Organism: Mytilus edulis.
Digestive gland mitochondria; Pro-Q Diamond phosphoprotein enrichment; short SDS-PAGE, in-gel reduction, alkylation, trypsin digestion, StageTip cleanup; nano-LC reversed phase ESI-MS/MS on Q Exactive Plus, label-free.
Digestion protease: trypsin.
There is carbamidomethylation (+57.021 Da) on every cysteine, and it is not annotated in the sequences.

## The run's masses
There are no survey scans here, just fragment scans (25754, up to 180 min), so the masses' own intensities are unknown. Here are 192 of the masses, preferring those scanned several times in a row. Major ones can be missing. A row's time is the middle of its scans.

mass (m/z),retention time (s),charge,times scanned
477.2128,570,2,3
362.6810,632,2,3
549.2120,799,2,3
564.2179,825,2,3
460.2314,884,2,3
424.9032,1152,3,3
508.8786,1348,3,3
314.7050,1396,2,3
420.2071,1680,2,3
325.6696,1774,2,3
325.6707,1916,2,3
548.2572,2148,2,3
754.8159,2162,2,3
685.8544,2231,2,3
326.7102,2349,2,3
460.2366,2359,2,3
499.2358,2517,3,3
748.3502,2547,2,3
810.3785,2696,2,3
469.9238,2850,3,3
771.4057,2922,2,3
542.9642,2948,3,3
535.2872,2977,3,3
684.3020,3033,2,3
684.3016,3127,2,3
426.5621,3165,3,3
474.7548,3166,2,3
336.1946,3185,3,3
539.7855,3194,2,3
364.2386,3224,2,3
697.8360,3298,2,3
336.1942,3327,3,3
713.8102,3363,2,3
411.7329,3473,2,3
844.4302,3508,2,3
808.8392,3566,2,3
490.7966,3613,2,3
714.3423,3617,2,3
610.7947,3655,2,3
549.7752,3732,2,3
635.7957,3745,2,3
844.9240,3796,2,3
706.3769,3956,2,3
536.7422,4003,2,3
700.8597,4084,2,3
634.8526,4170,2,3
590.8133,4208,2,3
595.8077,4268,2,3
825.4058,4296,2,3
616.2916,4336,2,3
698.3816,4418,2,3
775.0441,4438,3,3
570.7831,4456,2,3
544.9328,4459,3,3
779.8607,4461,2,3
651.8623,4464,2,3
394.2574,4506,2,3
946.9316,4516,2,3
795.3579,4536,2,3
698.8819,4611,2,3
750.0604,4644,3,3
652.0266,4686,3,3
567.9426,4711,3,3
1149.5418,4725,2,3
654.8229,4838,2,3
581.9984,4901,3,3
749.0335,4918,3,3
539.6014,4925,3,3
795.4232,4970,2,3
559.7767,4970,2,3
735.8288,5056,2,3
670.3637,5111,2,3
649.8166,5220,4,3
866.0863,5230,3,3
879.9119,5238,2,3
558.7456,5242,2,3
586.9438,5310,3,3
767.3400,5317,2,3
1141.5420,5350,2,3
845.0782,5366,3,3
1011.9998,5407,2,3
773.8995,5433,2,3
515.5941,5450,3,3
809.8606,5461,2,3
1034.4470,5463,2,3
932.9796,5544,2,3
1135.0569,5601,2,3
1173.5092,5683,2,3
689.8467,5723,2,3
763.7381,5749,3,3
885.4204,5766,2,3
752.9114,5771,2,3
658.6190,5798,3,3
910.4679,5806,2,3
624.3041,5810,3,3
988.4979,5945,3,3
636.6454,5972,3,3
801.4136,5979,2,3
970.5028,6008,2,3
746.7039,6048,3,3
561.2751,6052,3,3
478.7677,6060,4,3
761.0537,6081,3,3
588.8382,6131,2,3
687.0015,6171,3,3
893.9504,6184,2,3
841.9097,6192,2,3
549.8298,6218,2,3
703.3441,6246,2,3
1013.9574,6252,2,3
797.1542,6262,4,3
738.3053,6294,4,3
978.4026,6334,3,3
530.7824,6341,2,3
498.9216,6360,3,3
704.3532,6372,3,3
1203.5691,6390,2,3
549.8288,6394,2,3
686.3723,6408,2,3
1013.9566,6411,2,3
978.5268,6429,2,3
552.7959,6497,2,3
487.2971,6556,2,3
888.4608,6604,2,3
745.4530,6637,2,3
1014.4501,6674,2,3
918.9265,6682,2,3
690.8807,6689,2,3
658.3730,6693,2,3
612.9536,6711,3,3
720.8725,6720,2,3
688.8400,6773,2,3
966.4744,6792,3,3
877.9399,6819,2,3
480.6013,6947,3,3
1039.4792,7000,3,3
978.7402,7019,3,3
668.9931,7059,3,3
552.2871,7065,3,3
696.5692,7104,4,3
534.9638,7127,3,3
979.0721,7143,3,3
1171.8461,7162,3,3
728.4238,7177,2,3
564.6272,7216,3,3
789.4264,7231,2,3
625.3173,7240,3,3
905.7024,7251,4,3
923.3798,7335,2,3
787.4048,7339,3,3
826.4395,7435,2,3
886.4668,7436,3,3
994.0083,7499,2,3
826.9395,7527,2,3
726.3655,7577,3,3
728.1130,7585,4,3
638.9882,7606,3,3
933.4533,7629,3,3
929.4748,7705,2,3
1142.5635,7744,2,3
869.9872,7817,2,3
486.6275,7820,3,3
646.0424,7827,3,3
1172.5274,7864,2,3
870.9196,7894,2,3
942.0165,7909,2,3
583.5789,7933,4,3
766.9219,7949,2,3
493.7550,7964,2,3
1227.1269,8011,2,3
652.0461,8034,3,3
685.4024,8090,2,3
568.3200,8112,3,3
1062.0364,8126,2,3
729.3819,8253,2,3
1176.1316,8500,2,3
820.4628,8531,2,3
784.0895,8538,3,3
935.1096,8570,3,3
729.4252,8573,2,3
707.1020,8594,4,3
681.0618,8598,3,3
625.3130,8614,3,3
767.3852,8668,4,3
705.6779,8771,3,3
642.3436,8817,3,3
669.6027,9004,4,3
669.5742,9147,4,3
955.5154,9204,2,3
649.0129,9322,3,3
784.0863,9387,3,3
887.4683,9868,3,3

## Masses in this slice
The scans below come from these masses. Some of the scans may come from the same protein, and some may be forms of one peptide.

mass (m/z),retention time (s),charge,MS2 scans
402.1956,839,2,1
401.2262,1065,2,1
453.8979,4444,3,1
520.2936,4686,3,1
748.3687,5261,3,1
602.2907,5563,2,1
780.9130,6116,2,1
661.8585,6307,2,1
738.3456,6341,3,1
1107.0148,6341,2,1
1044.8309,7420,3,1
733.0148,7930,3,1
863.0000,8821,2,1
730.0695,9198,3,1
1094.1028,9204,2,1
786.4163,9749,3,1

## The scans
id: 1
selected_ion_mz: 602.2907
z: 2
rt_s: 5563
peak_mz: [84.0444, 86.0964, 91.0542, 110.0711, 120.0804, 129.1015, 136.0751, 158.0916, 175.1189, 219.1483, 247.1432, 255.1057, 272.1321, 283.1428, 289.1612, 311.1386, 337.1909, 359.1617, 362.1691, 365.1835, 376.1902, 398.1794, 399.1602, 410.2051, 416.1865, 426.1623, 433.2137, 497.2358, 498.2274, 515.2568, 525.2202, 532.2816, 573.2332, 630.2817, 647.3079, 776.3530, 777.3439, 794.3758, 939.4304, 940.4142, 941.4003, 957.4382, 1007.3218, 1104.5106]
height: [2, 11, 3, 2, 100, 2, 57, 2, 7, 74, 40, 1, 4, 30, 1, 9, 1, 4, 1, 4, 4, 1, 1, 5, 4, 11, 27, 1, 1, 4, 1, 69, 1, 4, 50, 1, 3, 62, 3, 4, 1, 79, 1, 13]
Call: VFYFDVGSNR (confident)
Protein: PURA (MEDL_38951, A0A8S3SWU9)
Explained peaks:
120.0804  immonium F
136.0751  immonium Y
158.0916  y1-NH3
175.1189  y1
219.1483  a2
247.1432  b2
272.1321  y2-NH3
283.1428  internal FY-CO
289.1612  y2
311.1386  internal FY
359.1617  y3-NH3
362.1691  internal FDV
376.1902  y3
410.2051  b3
416.1865  y4-NH3
426.1623  internal YFD
433.2137  y4
515.2568  y5-NH3
532.2816  y5
573.2332  internal FYFD
630.2817  y6-NH3
647.3079  y6
777.3439  y7-NH3
794.3758  y7
939.4304  y8-H2O
940.4142  y8-NH3
957.4382  y8
1104.5106  y9

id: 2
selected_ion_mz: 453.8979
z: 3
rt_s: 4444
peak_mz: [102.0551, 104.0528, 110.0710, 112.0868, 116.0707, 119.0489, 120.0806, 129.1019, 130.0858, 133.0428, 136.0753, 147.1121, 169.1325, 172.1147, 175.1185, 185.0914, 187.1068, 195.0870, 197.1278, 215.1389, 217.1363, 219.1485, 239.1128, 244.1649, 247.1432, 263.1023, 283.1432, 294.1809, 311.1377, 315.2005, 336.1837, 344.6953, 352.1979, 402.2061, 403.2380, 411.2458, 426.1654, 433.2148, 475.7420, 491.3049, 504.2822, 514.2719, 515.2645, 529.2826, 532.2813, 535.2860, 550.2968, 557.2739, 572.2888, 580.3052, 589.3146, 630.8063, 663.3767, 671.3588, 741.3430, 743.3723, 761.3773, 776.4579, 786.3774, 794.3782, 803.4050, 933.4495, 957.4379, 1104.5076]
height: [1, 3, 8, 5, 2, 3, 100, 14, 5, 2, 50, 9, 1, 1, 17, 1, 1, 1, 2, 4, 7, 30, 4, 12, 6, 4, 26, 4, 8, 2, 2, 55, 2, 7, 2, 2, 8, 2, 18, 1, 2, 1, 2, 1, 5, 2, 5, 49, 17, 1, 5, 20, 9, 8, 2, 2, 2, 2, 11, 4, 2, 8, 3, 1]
Compared with scan 1, this peptide measures about 156.11 Da heavier. The peaks in common include that scan's b2 and y1. Moved by the same mass: that scan's y4 to 589.3146 (y5 here), y6 to 803.4050 (y7 here).
Call: VFYFDVGSNRR (confident)
Protein: PURA (MEDL_38951, A0A8S3SWU9)
Explained peaks:
112.0868  immonium R-NH3
120.0806  immonium F
136.0753  immonium Y
175.1185  y1
219.1485  a2
247.1432  b2
263.1023  internal FD
283.1432  internal FY-CO
311.1377  internal FY
336.1837  y6-NH3^2+
344.6953  y6^2+
402.2061  y7^2+
426.1654  internal YFD
475.7420  y8^2+
515.2645  y4-NH3
529.2826  a4
557.2739  b4
572.2888  y5-NH3
589.3146  y5
630.8063  y10^2+
671.3588  y6-NH3
786.3774  y7-NH3
803.4050  y7
933.4495  y8-NH3

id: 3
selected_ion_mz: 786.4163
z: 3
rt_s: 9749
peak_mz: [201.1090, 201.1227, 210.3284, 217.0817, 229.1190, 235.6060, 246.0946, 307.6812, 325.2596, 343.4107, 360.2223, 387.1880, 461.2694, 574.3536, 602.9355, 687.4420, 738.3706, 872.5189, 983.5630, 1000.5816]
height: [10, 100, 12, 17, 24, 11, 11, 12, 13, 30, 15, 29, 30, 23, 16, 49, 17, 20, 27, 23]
Call: DITGLFSFFDTLQNALLTNVK (probable)
Protein: Uncharacterized protein (MEDL_35610, A0A8S3SUQ1)
Explained peaks:
201.1227  a2
217.0817  internal DT
229.1190  b2
360.2223  y3
387.1880  b4
461.2694  y4
574.3536  y5
687.4420  y6
872.5189  y8
983.5630  y9-NH3
1000.5816  y9

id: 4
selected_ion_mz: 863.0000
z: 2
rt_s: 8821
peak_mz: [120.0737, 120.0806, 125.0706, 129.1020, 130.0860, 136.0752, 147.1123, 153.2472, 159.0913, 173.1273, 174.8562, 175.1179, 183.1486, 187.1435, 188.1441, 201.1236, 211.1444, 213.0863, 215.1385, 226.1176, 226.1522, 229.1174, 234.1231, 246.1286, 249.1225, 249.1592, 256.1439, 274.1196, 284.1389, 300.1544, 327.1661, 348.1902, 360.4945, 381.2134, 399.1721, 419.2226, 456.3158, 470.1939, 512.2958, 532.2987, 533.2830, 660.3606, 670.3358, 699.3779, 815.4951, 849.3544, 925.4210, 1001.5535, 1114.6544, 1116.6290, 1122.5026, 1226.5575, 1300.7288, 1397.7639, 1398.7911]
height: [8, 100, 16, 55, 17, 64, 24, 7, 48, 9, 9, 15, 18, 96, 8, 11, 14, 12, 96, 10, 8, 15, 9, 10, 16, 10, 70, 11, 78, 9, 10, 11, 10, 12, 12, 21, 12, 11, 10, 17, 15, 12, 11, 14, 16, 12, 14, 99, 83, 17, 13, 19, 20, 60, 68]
Call: TLIPWLGEGLLIAGGSK (confident)
Protein: a variant or close relative of CYP4B1 (MEDL_22113, A0A8S3RML0)
Explained peaks:
129.1020  y1-H2O
130.0860  y1-NH3
147.1123  y1
159.0913  immonium W
183.1486  internal IP-CO
187.1435  a2
211.1444  internal IP
215.1385  b2
256.1439  internal PW-CO
284.1389  internal PW
300.1544  internal LGE
348.1902  y4
419.2226  y5
532.2987  y6
815.4951  y9
1001.5535  y11
1114.6544  y12
1300.7288  y13
1397.7639  y14

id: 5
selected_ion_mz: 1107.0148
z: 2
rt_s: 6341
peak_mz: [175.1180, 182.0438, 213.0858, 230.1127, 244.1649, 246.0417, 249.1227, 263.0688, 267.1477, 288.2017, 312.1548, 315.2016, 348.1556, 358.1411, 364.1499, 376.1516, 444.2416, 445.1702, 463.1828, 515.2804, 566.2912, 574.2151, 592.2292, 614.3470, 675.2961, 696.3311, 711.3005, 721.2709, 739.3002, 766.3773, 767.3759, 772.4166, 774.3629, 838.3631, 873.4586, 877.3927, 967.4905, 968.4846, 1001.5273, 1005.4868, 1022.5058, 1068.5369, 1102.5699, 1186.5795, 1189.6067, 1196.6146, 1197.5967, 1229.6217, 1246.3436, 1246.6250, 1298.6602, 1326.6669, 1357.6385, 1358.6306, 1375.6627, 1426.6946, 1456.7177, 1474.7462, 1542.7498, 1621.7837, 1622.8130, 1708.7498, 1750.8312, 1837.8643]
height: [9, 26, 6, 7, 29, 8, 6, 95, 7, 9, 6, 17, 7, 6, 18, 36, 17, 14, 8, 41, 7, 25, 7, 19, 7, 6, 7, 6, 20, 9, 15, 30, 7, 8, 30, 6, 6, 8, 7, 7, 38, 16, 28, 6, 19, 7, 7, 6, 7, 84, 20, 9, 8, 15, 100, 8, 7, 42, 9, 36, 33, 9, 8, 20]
Call: DM(+15.99)LSEFVEGSTQTGTVAEAPK (confident)
Protein: PURA (MEDL_38951, A0A8S3SWU9)
Explained peaks:
230.1127  internal TQ
244.1649  y2
263.0688  b2
312.1548  b3-CH4SO
315.2016  y3
348.1556  a3
358.1411  b3-H2O
364.1499  internal SEF
376.1516  b3
444.2416  y4
445.1702  b4-H2O
463.1828  b4
515.2804  y5
574.2151  b5-H2O
592.2292  b5
614.3470  y6
675.2961  b6-CH4SO
711.3005  a6
739.3002  b6
772.4166  y8
774.3629  b7-CH4SO
838.3631  b7
873.4586  y9
1001.5273  y10
1102.5699  y11
1189.6067  y12
1246.6250  y13
1357.6385  y14-H2O
1358.6306  y14-NH3
1375.6627  y14
1456.7177  y15-H2O
1474.7462  y15
1621.7837  y16
1750.8312  y17
1837.8643  y18

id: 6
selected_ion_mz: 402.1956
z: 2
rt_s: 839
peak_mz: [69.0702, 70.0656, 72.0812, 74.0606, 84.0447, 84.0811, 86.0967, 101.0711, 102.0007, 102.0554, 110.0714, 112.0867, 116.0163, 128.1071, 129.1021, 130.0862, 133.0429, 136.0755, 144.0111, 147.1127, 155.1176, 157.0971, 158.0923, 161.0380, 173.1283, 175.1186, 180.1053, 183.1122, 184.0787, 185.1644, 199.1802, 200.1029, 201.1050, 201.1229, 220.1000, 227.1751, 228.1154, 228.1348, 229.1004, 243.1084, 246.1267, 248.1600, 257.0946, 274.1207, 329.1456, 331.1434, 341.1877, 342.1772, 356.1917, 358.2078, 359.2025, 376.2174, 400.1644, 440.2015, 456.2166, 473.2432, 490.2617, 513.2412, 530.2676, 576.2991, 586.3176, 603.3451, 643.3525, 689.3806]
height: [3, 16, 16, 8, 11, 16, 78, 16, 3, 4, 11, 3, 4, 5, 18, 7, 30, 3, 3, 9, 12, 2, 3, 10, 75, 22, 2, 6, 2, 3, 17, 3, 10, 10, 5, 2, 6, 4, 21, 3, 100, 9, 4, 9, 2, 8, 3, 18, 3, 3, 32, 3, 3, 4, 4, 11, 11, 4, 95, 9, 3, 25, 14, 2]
Call: CLGNPSR (confident)
Protein: H(+)-transporting two-sector ATPase (MEDL_28798, A0A8S3S9G9)
Explained peaks:
70.0656  immonium P
86.0967  immonium L/I
112.0867  immonium R-NH3
133.0429  a1
158.0923  y1-NH3
175.1186  y1
246.1267  a2
274.1207  b2
331.1434  b3
341.1877  y3-H2O
342.1772  y3-NH3
359.2025  y3
456.2166  y4-NH3
473.2432  y4
513.2412  y5-NH3
530.2676  y5
643.3525  y6

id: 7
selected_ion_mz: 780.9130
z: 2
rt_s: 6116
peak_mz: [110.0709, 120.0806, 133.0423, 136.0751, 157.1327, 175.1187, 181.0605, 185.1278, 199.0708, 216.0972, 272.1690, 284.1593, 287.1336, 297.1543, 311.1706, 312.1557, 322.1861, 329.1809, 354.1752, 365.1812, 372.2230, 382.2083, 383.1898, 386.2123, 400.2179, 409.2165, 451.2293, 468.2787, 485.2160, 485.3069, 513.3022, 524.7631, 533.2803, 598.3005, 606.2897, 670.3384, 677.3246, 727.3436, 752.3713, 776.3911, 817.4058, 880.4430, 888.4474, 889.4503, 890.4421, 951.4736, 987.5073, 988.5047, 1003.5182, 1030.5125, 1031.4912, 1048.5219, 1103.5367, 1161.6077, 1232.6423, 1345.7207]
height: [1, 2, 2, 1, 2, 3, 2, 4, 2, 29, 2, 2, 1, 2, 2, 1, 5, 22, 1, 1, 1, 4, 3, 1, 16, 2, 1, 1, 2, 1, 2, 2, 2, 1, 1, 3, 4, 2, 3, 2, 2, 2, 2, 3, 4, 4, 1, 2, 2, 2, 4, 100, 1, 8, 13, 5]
Call: SQIAIPAQGMIEFR (confident)
Protein: PURA (MEDL_38951, A0A8S3SWU9)
Explained peaks:
120.0806  immonium F
157.1327  internal IA-CO
175.1187  y1
185.1278  internal IA
199.0708  b2-NH3
216.0972  b2
297.1543  internal PAQ
311.1706  b3-H2O
312.1557  b3-NH3
322.1861  y2
329.1809  b3
354.1752  internal PAQG
372.2230  a4
382.2083  b4-H2O
383.1898  b4-NH3
400.2179  b4
451.2293  y3
485.2160  internal PAQGM
485.3069  a5
513.3022  b5
524.7631  y9^2+
598.3005  internal PAQGMI
752.3713  y6
951.4736  y8
1030.5125  y9-H2O
1031.4912  y9-NH3
1048.5219  y9
1161.6077  y10
1232.6423  y11
1345.7207  y12
Probably mixed in: KGSEGFAVNLCCGEDDDCDVAFHFNPR, charge 4, m/z 779.83; its peaks: y2 272.1690, y3 386.2123, y4 533.2803, b6 606.2897, y5 670.3384, b7 677.3246, b8 776.3911, y6 817.4058, y7 888.4474, y8 987.5073, b10 1003.5182

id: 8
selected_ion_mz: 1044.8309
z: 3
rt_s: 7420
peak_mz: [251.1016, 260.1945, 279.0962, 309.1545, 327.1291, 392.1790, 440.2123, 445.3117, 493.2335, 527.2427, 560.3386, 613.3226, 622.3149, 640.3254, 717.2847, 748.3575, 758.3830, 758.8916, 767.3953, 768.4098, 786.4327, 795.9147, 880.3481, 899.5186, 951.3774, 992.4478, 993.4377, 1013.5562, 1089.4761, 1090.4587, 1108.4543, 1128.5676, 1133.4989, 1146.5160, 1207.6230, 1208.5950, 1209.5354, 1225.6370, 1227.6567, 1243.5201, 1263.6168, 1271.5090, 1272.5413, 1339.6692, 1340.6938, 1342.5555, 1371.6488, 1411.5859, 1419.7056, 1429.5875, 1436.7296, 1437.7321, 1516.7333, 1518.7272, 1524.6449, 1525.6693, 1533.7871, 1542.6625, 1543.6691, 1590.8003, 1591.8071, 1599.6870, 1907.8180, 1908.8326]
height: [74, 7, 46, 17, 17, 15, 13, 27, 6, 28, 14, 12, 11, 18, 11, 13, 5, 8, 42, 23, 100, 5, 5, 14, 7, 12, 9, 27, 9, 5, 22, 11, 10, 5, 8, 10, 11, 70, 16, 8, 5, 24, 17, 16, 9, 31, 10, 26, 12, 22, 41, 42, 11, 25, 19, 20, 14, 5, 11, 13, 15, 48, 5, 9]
Call: DYLTDFSEHYASLGPPNPDNLPEDGKLK (confident)
Protein: PURA (MEDL_38951, A0A8S3SWU9)
Explained peaks:
251.1016  a2
260.1945  y2
279.0962  b2
309.1545  internal PPN
327.1291  internal NPD
392.1790  b3
440.2123  internal PDNL
445.3117  y4
493.2335  b4
527.2427  internal PEDGK
560.3386  y5
613.3226  y11^2+
640.3254  internal PEDGKL
758.3830  y14-H2O^2+
758.8916  y14-NH3^2+
767.3953  y14^2+
768.4098  y7-H2O
786.4327  y7
795.9147  y15^2+
899.5186  y8
1013.5562  y9
1090.4587  b9-H2O
1108.4543  b9
1128.5676  y10
1207.6230  y11-H2O
1208.5950  y11-NH3
1225.6370  y11
1243.5201  a10
1271.5090  b10
1339.6692  y12
1342.5555  b11
1411.5859  b12-H2O
1419.7056  y13-NH3
1429.5875  b12
1436.7296  y13
1437.7321  y13 iso1
1524.6449  b13-H2O
1533.7871  y14
1542.6625  b13
1590.8003  y15
1591.8071  y15 iso1
1599.6870  b14
1907.8180  b17
1908.8326  b17 iso1

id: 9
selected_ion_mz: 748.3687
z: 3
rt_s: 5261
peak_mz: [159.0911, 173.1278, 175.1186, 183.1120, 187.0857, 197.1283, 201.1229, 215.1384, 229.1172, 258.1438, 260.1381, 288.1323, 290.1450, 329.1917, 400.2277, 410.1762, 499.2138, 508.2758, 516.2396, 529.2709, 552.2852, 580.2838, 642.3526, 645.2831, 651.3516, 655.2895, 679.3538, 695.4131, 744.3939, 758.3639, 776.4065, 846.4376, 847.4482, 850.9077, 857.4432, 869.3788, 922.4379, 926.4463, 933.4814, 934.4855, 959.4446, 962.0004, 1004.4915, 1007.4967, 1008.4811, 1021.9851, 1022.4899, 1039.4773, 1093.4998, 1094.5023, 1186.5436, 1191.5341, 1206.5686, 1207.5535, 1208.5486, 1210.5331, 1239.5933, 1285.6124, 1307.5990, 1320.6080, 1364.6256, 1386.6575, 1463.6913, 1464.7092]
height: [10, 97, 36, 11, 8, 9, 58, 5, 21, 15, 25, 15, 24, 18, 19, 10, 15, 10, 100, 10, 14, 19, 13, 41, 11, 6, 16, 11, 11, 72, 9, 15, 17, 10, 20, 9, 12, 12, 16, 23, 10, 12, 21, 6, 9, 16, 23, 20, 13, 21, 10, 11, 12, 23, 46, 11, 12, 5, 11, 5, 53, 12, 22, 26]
Call: TVGINTGHVGTSDFVLEPEDR (confident)
Protein: Uncharacterized protein (MEDL_35610, A0A8S3SUQ1)
Explained peaks:
173.1278  a2
175.1186  y1
183.1120  b2-H2O
201.1229  b2
258.1438  b3
290.1450  y2
410.1762  internal NTGH
499.2138  y4-NH3
516.2396  y4
645.2831  y5
758.3639  y6
857.4432  y7
1004.4915  y8
1021.9851  y19^2+
1022.4899  y19^2+ iso1
1206.5686  y10
1239.5933  b13
1307.5990  y11
1364.6256  y12
1386.6575  b14
1463.6913  y13
Probably mixed in: TWNCSGFLEAPGR, charge 2, m/z 747.84; its peaks: b2 288.1323, y3 329.1917, y4 400.2277, y5 529.2709, y6 642.3526, y9 933.4814, y10 1093.4998, y11 1207.5535

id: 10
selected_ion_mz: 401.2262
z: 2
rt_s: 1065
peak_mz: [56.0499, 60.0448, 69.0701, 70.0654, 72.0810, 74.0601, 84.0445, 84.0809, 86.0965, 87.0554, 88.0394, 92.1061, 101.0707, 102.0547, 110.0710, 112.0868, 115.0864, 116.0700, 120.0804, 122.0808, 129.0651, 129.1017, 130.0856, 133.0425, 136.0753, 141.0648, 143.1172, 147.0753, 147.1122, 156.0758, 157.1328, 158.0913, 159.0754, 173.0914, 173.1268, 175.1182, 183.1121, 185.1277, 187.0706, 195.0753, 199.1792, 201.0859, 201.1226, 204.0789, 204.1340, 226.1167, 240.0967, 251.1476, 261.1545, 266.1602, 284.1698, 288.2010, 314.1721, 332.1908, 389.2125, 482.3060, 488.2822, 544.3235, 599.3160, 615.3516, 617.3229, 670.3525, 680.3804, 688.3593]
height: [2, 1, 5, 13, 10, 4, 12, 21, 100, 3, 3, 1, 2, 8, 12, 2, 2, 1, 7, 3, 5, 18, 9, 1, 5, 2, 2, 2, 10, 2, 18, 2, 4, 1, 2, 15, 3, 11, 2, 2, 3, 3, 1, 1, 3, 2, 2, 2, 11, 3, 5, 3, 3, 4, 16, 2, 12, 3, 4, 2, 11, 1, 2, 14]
Call: IAEVGAGGK (confident)
Protein: PURA (MEDL_38951, A0A8S3SWU9)
Explained peaks:
72.0810  immonium V
84.0445  immonium E-H2O
84.0809  immonium K-NH3
86.0965  immonium L/I
101.0707  internal GA-CO
102.0547  immonium E
129.0651  internal GA
129.1017  y1-H2O
130.0856  y1-NH3
147.1122  y1
157.1328  a2
173.0914  internal AE-CO
185.1277  b2
201.0859  internal AE
204.1340  y2
261.1545  y3
314.1721  b3
332.1908  y4
389.2125  y5
488.2822  y6
599.3160  y7-H2O
617.3229  y7
670.3525  y8-H2O
688.3593  y8

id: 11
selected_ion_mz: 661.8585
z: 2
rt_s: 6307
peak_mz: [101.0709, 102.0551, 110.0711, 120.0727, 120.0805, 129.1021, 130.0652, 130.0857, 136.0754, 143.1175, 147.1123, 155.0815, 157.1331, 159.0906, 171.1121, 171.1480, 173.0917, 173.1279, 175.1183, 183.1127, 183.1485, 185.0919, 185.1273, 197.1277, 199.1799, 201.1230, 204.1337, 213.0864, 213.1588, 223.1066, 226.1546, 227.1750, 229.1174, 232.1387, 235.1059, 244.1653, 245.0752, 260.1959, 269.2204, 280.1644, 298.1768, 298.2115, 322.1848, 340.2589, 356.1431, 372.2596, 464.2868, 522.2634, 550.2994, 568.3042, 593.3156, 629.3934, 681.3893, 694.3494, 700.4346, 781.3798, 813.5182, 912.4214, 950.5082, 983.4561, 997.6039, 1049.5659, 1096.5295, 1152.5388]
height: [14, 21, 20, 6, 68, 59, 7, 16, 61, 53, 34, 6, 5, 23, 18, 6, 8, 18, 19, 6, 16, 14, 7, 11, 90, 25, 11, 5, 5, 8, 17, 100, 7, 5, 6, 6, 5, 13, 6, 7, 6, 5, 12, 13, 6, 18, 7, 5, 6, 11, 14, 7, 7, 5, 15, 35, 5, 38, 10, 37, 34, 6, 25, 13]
Call: LLLAMSTAAEFR (confident)
Protein: PURA (MEDL_38951, A0A8S3SWU9)
Explained peaks:
102.0551  immonium E
120.0805  immonium F
175.1183  y1
199.1799  a2
227.1750  b2
298.2115  internal LLA
322.1848  y2
340.2589  b3
522.2634  y4
694.3494  y6
781.3798  y7
912.4214  y8
983.4561  y9
1096.5295  y10

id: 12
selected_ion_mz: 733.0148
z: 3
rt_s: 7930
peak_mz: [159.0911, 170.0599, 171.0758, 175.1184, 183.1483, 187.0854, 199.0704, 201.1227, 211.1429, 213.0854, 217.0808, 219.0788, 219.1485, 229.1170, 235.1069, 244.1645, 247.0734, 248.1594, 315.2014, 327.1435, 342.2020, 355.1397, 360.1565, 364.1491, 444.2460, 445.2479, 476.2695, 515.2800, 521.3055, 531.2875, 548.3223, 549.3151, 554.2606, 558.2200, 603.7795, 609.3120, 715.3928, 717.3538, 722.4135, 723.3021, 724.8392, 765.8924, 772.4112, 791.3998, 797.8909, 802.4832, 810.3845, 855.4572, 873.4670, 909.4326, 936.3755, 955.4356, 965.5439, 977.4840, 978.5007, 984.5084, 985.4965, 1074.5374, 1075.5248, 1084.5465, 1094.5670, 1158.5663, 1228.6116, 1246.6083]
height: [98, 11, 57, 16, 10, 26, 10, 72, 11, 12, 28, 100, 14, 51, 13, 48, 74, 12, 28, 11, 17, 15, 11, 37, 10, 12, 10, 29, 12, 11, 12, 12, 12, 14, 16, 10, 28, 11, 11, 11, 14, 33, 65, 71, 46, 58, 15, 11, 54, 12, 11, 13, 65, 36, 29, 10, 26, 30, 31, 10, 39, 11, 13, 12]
Against scan 5, this peptide measures about 15.99 Da lighter. The peaks in common include that scan's y2, y3, y4, y5, y8, y9 and y13. Shifted by that mass: that scan's b2 to 247.0734, b3 to 360.1565, b6 to 723.3021.
Call: DMLSEFVEGSTQTGTVAEAPK (confident)
Protein: PURA (MEDL_38951, A0A8S3SWU9)
Explained peaks:
219.0788  a2
244.1645  y2
247.0734  b2
315.2014  y3
360.1565  b3
364.1491  internal SEF
444.2460  y4
515.2800  y5
558.2200  b5-H2O
715.3928  y7
723.3021  b6
772.4112  y8
855.4572  y9-H2O
873.4670  y9
984.5084  y10-NH3
1084.5465  y11-H2O
1228.6116  y13-H2O
1246.6083  y13

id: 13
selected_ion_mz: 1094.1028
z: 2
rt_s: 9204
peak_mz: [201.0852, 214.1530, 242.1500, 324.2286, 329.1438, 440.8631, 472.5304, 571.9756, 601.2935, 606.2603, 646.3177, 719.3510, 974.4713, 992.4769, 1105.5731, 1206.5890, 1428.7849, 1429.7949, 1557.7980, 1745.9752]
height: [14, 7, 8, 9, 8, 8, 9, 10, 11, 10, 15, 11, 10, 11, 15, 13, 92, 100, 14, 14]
Call: AEQLGFLPIILSSVLDGEASK (probable)
Protein: Gck (MEDL_62186, A0A8S3V1R3)
Explained peaks:
201.0852  b2
214.1530  internal QL-CO
242.1500  internal QL
324.2286  internal LPI
329.1438  b3
606.2603  y6
646.3177  b6
719.3510  y7
974.4713  y10-H2O
992.4769  y10
1105.5731  y11
1428.7849  y14
1429.7949  y14 iso1
1745.9752  y17

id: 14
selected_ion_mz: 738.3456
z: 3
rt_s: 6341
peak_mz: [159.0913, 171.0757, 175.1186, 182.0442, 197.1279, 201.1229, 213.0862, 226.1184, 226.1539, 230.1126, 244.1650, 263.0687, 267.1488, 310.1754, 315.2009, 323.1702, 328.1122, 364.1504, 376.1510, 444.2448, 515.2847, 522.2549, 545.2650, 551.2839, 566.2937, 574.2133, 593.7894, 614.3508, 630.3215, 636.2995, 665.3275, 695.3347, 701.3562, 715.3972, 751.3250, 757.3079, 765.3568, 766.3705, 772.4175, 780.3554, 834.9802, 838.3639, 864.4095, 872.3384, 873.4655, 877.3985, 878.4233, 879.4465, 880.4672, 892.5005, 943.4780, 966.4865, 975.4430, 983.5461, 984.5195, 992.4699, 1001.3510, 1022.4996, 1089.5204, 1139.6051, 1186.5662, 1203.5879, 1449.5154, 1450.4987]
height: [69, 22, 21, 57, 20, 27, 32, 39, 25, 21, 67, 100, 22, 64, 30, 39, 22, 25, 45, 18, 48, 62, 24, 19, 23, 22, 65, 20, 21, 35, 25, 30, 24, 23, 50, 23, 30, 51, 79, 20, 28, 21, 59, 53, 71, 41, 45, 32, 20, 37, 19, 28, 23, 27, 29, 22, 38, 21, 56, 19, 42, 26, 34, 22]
The same neutral mass as scan 5, at another charge and at about the same time. Shared peaks include that scan's b7, y2, y3, y4, y5, y6, y8 and y9.
Call: DM(+15.99)LSEFVEGSTQTGTVAEAPK (confident)
Protein: PURA (MEDL_38951, A0A8S3SWU9)
Explained peaks:
244.1650  y2
263.0687  b2
315.2009  y3
364.1504  internal SEF
376.1510  b3
444.2448  y4
515.2847  y5
574.2133  b5-H2O
614.3508  y6
715.3972  y7
772.4175  y8
838.3639  b7
873.4655  y9
Probably mixed in: KPDDWDDEM(+15.99)DGEWEPPQIDNPDYK, charge 4, m/z 738.31; its peaks: b2 226.1539, y2 310.1754, y4 522.2549, y5 636.2995, y6 751.3250, b6 757.3079, y7 864.4095, b7 872.3384, y8 992.4699, y9 1089.5204, y10 1186.5662, b12 1449.5154

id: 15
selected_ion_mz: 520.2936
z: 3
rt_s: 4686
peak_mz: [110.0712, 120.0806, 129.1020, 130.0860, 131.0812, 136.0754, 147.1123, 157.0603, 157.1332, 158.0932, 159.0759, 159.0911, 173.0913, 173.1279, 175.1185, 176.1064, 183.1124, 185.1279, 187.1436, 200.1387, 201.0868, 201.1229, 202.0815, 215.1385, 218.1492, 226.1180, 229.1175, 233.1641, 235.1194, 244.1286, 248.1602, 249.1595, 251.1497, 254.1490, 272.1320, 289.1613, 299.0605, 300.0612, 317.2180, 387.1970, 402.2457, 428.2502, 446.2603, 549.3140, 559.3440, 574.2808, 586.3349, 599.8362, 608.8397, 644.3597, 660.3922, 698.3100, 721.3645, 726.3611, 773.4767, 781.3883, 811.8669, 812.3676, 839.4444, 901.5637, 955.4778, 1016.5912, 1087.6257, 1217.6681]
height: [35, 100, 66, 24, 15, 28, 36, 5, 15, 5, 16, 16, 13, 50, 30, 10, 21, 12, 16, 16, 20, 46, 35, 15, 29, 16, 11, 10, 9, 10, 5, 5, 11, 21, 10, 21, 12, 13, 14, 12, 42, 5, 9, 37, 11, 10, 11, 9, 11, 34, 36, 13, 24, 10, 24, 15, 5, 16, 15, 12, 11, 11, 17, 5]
Call: ASLAEADKITLEVAK (confident)
Protein: H(+)-transporting two-sector ATPase (MEDL_28798, A0A8S3S9G9)
Explained peaks:
129.1020  y1-H2O
130.0860  y1-NH3
131.0812  a2
147.1123  y1
159.0759  b2
200.1387  y2-H2O
201.1229  y2-NH3
218.1492  y2
254.1490  b3-H2O
317.2180  y3
428.2502  y4-H2O
446.2603  y4
559.3440  y5
599.8362  y11-H2O^2+
608.8397  y11^2+
644.3597  y12^2+
660.3922  y6
773.4767  y7
901.5637  y8
1016.5912  y9
1087.6257  y10

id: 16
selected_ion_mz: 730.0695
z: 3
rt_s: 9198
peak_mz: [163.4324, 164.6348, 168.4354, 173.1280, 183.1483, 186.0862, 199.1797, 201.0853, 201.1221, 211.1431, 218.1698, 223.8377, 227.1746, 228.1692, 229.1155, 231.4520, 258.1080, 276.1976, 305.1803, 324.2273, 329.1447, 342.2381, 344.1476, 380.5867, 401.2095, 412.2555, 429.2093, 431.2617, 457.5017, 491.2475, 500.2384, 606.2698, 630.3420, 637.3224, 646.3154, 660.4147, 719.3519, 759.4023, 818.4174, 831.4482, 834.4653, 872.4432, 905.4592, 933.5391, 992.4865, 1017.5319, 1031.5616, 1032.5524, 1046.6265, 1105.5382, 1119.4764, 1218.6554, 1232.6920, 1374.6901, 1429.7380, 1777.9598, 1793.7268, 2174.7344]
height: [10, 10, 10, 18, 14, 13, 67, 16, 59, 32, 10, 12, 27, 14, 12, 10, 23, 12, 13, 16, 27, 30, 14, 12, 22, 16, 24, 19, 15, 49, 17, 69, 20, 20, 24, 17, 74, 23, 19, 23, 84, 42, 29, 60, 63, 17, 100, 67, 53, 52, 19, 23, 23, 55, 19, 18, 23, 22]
Call: AEQLGFLPIILSSVLDGEASK via the M+1 peak (confident)
Protein: Gck (MEDL_62186, A0A8S3V1R3)
Explained peaks:
201.0853  b2
258.1080  internal GEA
305.1803  y3
324.2273  internal LPI
329.1447  b3
431.2617  internal LGFL
491.2475  y5
606.2698  y6
646.3154  b6
719.3519  y7
759.4023  b7
818.4174  y8
905.4592  y9
992.4865  y10
1218.6554  y12

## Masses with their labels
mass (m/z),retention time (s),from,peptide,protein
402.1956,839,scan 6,CLGNPSR,H(+)-transporting two-sector ATPase (A0A8S3S9G9)
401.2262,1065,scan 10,IAEVGAGGK,PURA (A0A8S3SWU9)
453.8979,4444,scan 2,VFYFDVGSNRR,PURA (A0A8S3SWU9)
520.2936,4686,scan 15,ASLAEADKITLEVAK,H(+)-transporting two-sector ATPase (A0A8S3S9G9)
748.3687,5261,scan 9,TVGINTGHVGTSDFVLEPEDR,Uncharacterized protein (A0A8S3SUQ1)
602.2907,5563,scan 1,VFYFDVGSNR,PURA (A0A8S3SWU9)
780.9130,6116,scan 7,SQIAIPAQGMIEFR,PURA (A0A8S3SWU9)
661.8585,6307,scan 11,LLLAMSTAAEFR,PURA (A0A8S3SWU9)
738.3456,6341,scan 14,DM(+15.99)LSEFVEGSTQTGTVAEAPK,PURA (A0A8S3SWU9)
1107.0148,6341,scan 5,DM(+15.99)LSEFVEGSTQTGTVAEAPK,PURA (A0A8S3SWU9)
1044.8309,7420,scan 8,DYLTDFSEHYASLGPPNPDNLPEDGKLK,PURA (A0A8S3SWU9)
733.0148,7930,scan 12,DMLSEFVEGSTQTGTVAEAPK,PURA (A0A8S3SWU9)
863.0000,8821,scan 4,TLIPWLGEGLLIAGGSK,a variant or close relative of CYP4B1 (A0A8S3RML0)
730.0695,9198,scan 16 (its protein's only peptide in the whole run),AEQLGFLPIILSSVLDGEASK via the M+1 peak,Gck (A0A8S3V1R3) (rests on one peptide)
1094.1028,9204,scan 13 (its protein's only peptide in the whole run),AEQLGFLPIILSSVLDGEASK,Gck (A0A8S3V1R3) (rests on one peptide)
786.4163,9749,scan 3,DITGLFSFFDTLQNALLTNVK,Uncharacterized protein (A0A8S3SUQ1)

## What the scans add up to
- Scans 1, 2, 5, 7, 8, 10, 11, 12 and 14: 7 peptides of PURA (MEDL_38951, A0A8S3SWU9). These scans cover residues 50-58, 62-101, 138-151, 188-198 and 227-247 of its 253 residues.
- Scans 3 and 9: 2 peptides of Uncharacterized protein (MEDL_35610, A0A8S3SUQ1). These scans cover residues 471-491 and 503-523 of its 578 residues.
- Scans 6 and 15: 2 peptides of H(+)-transporting two-sector ATPase (MEDL_28798, A0A8S3S9G9). These scans cover residues 332-338 and 437-451 of its 466 residues.